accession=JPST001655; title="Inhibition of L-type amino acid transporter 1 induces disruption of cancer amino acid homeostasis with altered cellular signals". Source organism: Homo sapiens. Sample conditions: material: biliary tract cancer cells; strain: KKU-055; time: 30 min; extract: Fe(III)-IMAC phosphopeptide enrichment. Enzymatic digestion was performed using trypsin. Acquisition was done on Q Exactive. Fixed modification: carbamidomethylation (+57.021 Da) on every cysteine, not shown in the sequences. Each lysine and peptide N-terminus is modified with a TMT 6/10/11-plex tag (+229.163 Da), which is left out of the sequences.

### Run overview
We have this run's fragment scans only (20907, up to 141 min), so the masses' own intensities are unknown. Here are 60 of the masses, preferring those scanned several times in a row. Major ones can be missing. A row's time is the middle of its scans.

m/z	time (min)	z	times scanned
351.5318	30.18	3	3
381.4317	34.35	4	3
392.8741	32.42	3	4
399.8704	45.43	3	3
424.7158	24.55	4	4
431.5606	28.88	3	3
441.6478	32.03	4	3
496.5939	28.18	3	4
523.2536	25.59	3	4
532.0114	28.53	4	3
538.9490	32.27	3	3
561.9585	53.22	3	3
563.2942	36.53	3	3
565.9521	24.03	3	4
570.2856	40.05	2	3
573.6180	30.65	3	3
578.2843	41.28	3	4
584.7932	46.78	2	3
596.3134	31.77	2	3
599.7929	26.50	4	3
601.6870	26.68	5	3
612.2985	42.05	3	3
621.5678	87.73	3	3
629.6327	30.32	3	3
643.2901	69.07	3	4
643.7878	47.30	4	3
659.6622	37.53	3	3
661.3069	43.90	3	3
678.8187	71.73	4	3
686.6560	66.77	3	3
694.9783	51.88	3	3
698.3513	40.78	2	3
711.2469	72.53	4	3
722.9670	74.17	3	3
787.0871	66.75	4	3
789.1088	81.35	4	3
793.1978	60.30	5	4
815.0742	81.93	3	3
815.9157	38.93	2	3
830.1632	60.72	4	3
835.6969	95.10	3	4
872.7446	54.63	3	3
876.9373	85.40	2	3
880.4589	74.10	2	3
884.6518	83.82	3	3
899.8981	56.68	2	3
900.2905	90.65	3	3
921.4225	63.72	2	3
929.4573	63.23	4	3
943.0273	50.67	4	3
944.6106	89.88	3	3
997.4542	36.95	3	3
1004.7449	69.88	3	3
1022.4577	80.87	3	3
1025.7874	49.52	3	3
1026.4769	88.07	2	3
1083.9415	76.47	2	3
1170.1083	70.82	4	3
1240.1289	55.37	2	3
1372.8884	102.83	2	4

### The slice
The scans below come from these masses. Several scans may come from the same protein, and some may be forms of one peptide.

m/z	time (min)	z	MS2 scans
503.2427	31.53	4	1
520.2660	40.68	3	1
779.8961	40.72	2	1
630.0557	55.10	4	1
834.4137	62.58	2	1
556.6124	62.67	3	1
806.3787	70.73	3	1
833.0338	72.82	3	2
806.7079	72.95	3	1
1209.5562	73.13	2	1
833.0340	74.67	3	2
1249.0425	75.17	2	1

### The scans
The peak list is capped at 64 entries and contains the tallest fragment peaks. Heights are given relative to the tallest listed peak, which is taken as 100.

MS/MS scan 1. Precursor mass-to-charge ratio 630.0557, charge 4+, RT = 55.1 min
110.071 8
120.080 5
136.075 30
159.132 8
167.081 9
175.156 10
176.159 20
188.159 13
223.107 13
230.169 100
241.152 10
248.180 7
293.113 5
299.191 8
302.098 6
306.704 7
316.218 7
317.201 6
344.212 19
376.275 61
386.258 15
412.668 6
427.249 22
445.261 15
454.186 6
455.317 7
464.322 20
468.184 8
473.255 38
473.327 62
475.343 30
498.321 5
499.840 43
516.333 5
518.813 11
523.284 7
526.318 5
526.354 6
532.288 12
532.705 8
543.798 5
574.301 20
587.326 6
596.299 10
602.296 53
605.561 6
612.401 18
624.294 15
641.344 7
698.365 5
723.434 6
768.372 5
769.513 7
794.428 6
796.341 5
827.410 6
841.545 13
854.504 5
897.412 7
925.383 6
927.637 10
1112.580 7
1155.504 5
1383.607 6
Leading candidate: SQVNGEAGS[Phospho]YEMTNQHVK
Confidence: weak
Could also be: SQVNGEAGSY[Phospho]EMTNQHVK (very weak); S[Phospho]QVNGEAGSYEMTNQHVK (very weak)
The fragments leave the site open.
Source protein: CTD small phosphatase-like protein 2 (CTDSPL2, Q05D32)
Explained peaks, assuming the first:
376.275: y1
475.343: y2
612.401: y3
306.704: y3^2
854.504: y5
543.798: y7^2
317.201: b1
445.261: b2
723.434: y4-17
427.249: b2-18
526.318: b3-18
641.344: b4-17
698.365: b5-17
827.410: b6-17
516.333: a3
605.561: precursor-98^4
110.071: immonium H
136.075: immonium Y
230.169: cleaved tag

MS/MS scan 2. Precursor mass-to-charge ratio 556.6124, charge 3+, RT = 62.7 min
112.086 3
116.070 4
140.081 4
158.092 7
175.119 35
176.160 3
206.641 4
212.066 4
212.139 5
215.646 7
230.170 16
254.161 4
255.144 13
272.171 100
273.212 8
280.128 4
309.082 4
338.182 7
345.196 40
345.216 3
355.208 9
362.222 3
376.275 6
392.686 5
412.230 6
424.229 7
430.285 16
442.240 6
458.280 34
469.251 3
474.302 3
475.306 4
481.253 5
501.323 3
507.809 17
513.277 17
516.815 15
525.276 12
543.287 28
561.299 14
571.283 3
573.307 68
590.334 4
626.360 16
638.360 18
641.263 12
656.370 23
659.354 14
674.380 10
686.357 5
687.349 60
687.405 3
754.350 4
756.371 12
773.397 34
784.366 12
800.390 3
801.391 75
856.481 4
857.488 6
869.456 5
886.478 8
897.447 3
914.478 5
Leading candidate: DIDNNLITST[Phospho]PR
Confidence: strong
Could also be: none in contention
Source protein: CTD small phosphatase-like protein 2 (CTDSPL2, Q05D32)
Explained peaks:
175.119: y1
272.171: y2
641.263: y5
754.350: y6
345.196: b1
458.280: b2
573.307: b3
687.349: b4
801.391: b5
914.478: b6
158.092: y1-17
254.161: y2-18
255.144: y2-17
355.208: y3-98
442.240: y4-98
543.287: y5-98
656.370: y6-98
784.366: b5-17
897.447: b6-17
430.285: a2
659.354: a4
773.397: a5
886.478: a6
112.086: immonium R-17
230.170: cleaved tag

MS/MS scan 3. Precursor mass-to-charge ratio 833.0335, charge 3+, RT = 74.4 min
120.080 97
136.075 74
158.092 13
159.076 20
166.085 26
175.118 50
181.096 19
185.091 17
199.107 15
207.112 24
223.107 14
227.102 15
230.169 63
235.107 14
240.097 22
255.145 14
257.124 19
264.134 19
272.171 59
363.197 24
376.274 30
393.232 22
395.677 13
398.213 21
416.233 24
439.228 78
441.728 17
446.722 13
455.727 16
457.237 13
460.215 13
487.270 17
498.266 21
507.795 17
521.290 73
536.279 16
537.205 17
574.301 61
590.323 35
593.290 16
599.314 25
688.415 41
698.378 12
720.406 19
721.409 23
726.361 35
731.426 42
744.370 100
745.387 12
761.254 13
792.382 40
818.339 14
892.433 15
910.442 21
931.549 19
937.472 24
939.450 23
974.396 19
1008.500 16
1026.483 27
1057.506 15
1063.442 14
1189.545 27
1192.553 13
Leading candidate: YQPLAS[Phospho]T[Phospho]ASDNDFVTPEPR
Confidence: weak
Could also be: YQPLAS[Phospho]TAS[Phospho]DNDFVTPEPR (very weak); YQPLAST[Phospho]AS[Phospho]DNDFVTPEPR (very weak)
The fragments leave the site open.
Source protein: Condensin complex subunit 1 (NCAPD2, Q15021)
Explained peaks, assuming the first:
175.118: y1
272.171: y2
498.266: y4
599.314: y5
698.378: y6
1189.545: y10
393.232: b1
521.290: b2
731.426: b4
158.092: y1-17
255.145: y2-17
120.080: immonium F
136.075: immonium Y
230.169: cleaved tag

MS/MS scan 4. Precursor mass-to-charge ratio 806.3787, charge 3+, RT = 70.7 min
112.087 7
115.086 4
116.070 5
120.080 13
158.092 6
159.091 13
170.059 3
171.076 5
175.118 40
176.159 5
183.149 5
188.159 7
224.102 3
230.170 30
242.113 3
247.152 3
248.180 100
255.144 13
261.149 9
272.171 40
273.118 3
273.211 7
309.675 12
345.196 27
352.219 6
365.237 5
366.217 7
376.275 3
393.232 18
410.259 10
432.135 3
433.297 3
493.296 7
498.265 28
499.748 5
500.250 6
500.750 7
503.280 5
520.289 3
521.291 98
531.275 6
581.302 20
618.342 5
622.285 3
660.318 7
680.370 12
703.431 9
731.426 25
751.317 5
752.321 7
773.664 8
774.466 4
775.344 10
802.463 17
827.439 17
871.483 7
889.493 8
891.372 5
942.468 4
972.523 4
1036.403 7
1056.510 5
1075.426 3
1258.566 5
Leading candidate: YQPLASTASDNDFVT[Phospho]PEPR
Confidence: very strong
Could also be: none in contention
Source protein: Condensin complex subunit 1 (NCAPD2, Q15021)
Explained peaks:
175.118: y1
272.171: y2
498.265: y4
393.232: b1
521.291: b2
618.342: b3
731.426: b4
802.463: b5
889.493: b6
158.092: y1-17
255.144: y2-17
581.302: y5-98
680.370: y6-98
827.439: y7-98
942.468: y8-98
1056.510: y9-98
1258.566: y11-98
503.280: b2-18
871.483: b6-18
972.523: b7-18
365.237: a1
493.296: a2
703.431: a4
774.466: a5
432.135: internal SDND
112.087: immonium R-17
120.080: immonium F
230.170: cleaved tag

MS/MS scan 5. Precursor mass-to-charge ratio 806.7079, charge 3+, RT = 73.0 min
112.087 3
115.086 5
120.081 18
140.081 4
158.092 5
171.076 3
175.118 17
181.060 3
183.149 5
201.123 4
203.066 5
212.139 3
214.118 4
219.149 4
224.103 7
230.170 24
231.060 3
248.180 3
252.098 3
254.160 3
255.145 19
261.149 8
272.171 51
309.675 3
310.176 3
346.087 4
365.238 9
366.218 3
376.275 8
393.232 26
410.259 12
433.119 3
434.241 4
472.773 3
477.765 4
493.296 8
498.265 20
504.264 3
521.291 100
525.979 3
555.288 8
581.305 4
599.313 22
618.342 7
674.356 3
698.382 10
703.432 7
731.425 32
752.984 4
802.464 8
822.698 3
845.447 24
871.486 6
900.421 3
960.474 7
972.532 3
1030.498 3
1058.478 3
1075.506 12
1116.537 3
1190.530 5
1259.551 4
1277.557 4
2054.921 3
Against scan 4, this peptide measures about 0.99 Da heavier. The peaks in common include scan 4's b1, b2, b3, b4, b5, y1, y2 and y4.
Leading candidate: YQPLAS[Phospho]TASDN[Deamidated]DFVTPEPR
Confidence: strong
Could also be: none in contention
Source protein: Condensin complex subunit 1 (NCAPD2, Q15021)
Explained peaks:
175.118: y1
272.171: y2
498.265: y4
599.313: y5
698.382: y6
845.447: y7
960.474: y8
1075.506: y9
1190.530: y10
1277.557: y11
393.232: b1
521.291: b2
618.342: b3
731.425: b4
802.464: b5
158.092: y1-17
254.160: y2-18
255.145: y2-17
581.305: y5-18
1058.478: y9-17
1259.551: y11-18
900.421: y17-98^2
504.264: b2-17
871.486: b6-98
972.532: b7-98
365.238: a1
493.296: a2
703.432: a4
201.123: internal VT
203.066: internal SD
231.060: internal DN[Deamidated]
346.087: internal DN[Deamidated]D
433.119: internal SDN[Deamidated]D
112.087: immonium R-17
120.081: immonium F
230.170: cleaved tag

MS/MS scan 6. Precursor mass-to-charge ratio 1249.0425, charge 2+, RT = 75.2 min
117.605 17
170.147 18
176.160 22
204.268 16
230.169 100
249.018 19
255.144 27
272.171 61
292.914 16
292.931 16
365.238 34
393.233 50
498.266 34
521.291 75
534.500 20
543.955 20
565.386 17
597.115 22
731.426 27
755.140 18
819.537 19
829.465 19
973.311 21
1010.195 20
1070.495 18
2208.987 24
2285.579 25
Leading candidate: YQPLAS[Phospho]TASDNDFVT[Phospho]PEPR
Confidence: weak
Could also be: YQPLASTAS[Phospho]DNDFVT[Phospho]PEPR (very weak); YQPLAST[Phospho]ASDNDFVT[Phospho]PEPR (very weak); YQPLAS[Phospho]TAS[Phospho]DNDFVTPEPR (very weak)
The fragments leave the site open.
Source protein: Condensin complex subunit 1 (NCAPD2, Q15021)
Explained peaks, assuming the first:
272.171: y2
498.266: y4
393.233: b1
521.291: b2
731.426: b4
255.144: y2-17
365.238: a1
230.169: cleaved tag

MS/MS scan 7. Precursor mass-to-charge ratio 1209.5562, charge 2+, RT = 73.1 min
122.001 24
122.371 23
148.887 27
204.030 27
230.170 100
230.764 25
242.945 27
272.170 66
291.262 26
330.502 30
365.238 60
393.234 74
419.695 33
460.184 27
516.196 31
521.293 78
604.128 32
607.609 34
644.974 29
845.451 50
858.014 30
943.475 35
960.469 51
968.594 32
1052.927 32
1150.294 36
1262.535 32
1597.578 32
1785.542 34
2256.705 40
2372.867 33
Same neutral mass as scan 5, at another charge and at about the same time. The peaks in common include that scan's b1, b2, y2, y7 and y8.
Leading candidate: YQPLAS[Phospho]TASDN[Deamidated]DFVTPEPR
Confidence: moderate
Could also be: YQPLAS[Phospho]TASDNDFVTPEPR isolated at M+1 (very weak)
Either deamidation, or the instrument picked a heavier isotope.
Source protein: Condensin complex subunit 1 (NCAPD2, Q15021), if the peptide is right
Explained peaks, assuming the first:
272.170: y2
845.451: y7
960.469: y8
393.234: b1
521.293: b2
365.238: a1
230.170: cleaved tag

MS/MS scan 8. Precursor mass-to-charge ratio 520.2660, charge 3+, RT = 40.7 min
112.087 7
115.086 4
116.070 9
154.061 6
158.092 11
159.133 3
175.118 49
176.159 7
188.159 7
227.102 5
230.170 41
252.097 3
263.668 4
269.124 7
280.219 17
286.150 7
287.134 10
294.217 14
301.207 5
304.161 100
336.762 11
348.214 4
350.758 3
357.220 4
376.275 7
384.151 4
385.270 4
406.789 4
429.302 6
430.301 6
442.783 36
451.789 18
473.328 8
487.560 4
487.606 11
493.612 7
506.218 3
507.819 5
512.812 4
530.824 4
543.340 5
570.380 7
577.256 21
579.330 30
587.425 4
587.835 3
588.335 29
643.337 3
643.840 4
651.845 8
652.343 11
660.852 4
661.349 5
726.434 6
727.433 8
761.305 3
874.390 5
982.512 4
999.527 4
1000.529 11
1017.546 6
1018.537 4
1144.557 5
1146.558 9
Leading candidate: KLS[Phospho]DASDER
Confidence: very strong
Could also be: none in contention
Source protein: Protein FAM91A1 (FAM91A1, Q658Y4)
Explained peaks:
175.118: y1
304.161: y2
506.218: y4
577.256: y5
587.425: b1
294.217: b1^2
350.758: b2^2
158.092: y1-17
286.150: y2-18
287.134: y2-17
761.305: y7-98
874.390: y8-98
385.270: b3-98^2
442.783: b4-98^2
579.330: b7-98^2
487.606: precursor-98^3
112.087: immonium R-17
230.170: cleaved tag

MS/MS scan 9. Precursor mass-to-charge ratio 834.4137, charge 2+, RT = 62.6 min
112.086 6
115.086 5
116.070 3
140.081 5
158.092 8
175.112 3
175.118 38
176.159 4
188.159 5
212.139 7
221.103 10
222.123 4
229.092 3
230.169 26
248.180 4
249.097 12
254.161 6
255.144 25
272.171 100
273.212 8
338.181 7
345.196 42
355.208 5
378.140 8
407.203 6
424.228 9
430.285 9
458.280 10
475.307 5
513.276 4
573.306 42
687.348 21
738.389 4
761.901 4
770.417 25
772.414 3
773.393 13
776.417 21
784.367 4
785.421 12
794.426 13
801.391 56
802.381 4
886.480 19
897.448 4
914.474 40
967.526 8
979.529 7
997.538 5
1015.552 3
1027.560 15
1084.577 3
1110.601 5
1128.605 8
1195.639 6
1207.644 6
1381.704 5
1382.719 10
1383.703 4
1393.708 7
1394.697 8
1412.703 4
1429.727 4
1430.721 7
Same neutral mass as scan 2, in a different charge state and at about the same time. Shared peaks include that scan's b1, b2, b3, b4, b5, b6, y1 and y2.
Leading candidate: DIDNNLITST[Phospho]PR
Confidence: very strong
Could also be: none in contention
Source protein: CTD small phosphatase-like protein 2 (CTDSPL2, Q05D32)
Explained peaks:
175.118: y1
272.171: y2
345.196: b1
458.280: b2
573.306: b3
687.348: b4
801.391: b5
914.474: b6
1027.560: b7
1128.605: b8
158.092: y1-17
254.161: y2-18
255.144: y2-17
355.208: y3-98
997.538: y9-98
784.367: b5-17
897.448: b6-17
1110.601: b8-18
430.285: a2
773.393: a5
886.480: a6
785.421: precursor-98^2
229.092: internal NN
112.086: immonium R-17
230.169: cleaved tag

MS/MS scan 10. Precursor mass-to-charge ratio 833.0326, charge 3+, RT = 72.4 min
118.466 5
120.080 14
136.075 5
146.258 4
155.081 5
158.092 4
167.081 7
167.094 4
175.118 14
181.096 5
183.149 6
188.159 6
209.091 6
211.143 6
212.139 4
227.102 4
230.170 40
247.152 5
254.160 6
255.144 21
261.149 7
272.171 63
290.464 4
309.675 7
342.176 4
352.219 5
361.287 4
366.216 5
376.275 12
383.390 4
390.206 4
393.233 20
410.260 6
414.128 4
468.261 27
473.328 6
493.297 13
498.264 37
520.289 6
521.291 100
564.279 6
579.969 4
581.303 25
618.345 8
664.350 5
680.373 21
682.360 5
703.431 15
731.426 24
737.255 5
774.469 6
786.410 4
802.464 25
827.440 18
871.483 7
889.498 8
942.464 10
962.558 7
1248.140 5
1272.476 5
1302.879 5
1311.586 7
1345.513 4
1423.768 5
Compared with scan 4, the neutral mass is about 79.96 Da heavier. The peaks in common include that scan's b2, b3, b4, b5, b6, y1, y2 and y4.
Leading candidate: YQPLASTAS[Phospho]DNDFVT[Phospho]PEPR
Confidence: weak
Could also be: YQPLAST[Phospho]ASDNDFVT[Phospho]PEPR (very weak)
The fragments leave the site open.
Source protein: Condensin complex subunit 1 (NCAPD2, Q15021)
Explained peaks, assuming the first:
175.118: y1
272.171: y2
498.264: y4
393.233: b1
521.291: b2
618.345: b3
731.426: b4
802.464: b5
889.498: b6
158.092: y1-17
254.160: y2-18
255.144: y2-17
581.303: y5-98
680.373: y6-98
827.440: y7-98
942.464: y8-98
871.483: b6-18
493.297: a2
703.431: a4
774.469: a5
183.149: internal PL-28
209.091: internal PE-18
211.143: internal PL
227.102: internal PE
120.080: immonium F
136.075: immonium Y
230.170: cleaved tag

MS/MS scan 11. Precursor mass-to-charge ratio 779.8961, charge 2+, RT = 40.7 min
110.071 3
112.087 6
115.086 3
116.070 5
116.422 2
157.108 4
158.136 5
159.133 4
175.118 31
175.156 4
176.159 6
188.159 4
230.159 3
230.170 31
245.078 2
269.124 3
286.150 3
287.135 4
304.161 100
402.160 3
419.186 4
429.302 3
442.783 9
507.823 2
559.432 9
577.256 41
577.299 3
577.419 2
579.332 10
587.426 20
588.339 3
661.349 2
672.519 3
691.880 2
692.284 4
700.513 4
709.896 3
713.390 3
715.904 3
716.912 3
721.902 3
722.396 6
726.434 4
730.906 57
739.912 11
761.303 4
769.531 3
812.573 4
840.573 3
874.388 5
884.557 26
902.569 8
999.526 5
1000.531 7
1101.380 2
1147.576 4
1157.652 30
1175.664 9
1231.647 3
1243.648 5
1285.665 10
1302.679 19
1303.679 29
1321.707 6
Same neutral mass as scan 8, in a different charge state and at about the same time. Recurring here: that scan's b1, y1, y2 and y5.
Leading candidate: KLS[Phospho]DASDER
Confidence: very strong
Could also be: none in contention
Source protein: Protein FAM91A1 (FAM91A1, Q658Y4)
Explained peaks:
175.118: y1
304.161: y2
419.186: y3
577.256: y5
692.284: y6
587.426: b1
700.513: b2
157.108: y1-18
286.150: y2-18
287.135: y2-17
402.160: y3-17
761.303: y7-98
874.388: y8-98
769.531: b3-98
884.557: b4-98
442.783: b4-98^2
1157.652: b7-98
579.332: b7-98^2
559.432: a1
672.519: a2
730.906: precursor-98^2
245.078: internal DE
112.087: immonium R-17
230.170: cleaved tag

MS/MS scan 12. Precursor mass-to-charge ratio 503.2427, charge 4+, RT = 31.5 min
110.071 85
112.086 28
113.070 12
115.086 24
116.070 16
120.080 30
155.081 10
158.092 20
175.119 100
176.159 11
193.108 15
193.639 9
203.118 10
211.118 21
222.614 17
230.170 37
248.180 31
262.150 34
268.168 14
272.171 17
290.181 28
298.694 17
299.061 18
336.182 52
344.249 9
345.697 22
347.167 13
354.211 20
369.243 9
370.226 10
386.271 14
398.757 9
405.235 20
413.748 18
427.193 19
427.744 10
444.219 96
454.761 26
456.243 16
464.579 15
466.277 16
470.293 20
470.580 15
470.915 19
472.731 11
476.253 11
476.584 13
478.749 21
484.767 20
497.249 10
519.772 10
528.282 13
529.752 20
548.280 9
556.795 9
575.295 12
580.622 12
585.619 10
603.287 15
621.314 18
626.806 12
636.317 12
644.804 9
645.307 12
Leading candidate: RTHT[Phospho]FNSGEARPGDR
Confidence: strong
Could also be: RT[Phospho]HTFNSGEARPGDR (very weak)
The fragments leave the site open.
Source protein: Semaphorin-6B (SEMA6B, Q9H3T3)
Explained peaks, assuming the first:
175.119: y1
347.167: y3
444.219: y4
222.614: y4^2
336.182: y6^2
472.731: y9^2
529.752: y10^2
603.287: y11^2
386.271: b1
193.639: b1^2
158.092: y1-17
427.193: y4-17
644.804: y12-98^2
470.293: b2-17
354.211: b4-98^2
427.744: b5-98^2
484.767: b6-98^2
528.282: b7-98^2
556.795: b8-98^2
621.314: b9-98^2
478.749: precursor-98^4
155.081: internal PG
110.071: immonium H
112.086: immonium R-17
120.080: immonium F
230.170: cleaved tag
645.307: y12-98^2 13C

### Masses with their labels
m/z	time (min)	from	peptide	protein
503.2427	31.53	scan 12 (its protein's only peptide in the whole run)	RTHT[Phospho]FNSGEARPGDR (site uncertain)	SEMA6B (rests on one peptide)
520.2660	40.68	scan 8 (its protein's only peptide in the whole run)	KLS[Phospho]DASDER	FAM91A1 (rests on one peptide)
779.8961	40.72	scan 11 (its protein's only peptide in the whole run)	KLS[Phospho]DASDER	FAM91A1 (rests on one peptide)
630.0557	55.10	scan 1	SQVNGEAGS[Phospho]YEMTNQHVK (site uncertain)	CTDSPL2
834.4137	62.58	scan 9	DIDNNLITST[Phospho]PR	CTDSPL2
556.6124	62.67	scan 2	DIDNNLITST[Phospho]PR	CTDSPL2
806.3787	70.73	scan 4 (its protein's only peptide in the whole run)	YQPLASTASDNDFVT[Phospho]PEPR	NCAPD2 (rests on one peptide)
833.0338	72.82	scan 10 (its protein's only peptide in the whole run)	YQPLASTAS[Phospho]DNDFVT[Phospho]PEPR (site uncertain)	NCAPD2 (rests on one peptide)
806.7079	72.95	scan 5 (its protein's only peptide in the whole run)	YQPLAS[Phospho]TASDN[Deamidated]DFVTPEPR	NCAPD2 (rests on one peptide)
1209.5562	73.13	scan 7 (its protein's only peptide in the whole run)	YQPLAS[Phospho]TASDN[Deamidated]DFVTPEPR (uncertain)	NCAPD2, if the peptide is right (rests on one peptide)
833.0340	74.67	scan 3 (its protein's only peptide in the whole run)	YQPLAS[Phospho]T[Phospho]ASDNDFVTPEPR (site uncertain)	NCAPD2 (rests on one peptide)
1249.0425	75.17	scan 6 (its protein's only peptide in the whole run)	YQPLAS[Phospho]TASDNDFVT[Phospho]PEPR (site uncertain)	NCAPD2 (rests on one peptide)

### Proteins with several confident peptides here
- Scans 1, 2 and 9: 2 peptides of CTD small phosphatase-like protein 2 (CTDSPL2, Q05D32). These scans cover residues 77-88 and 104-121 of its 466 residues.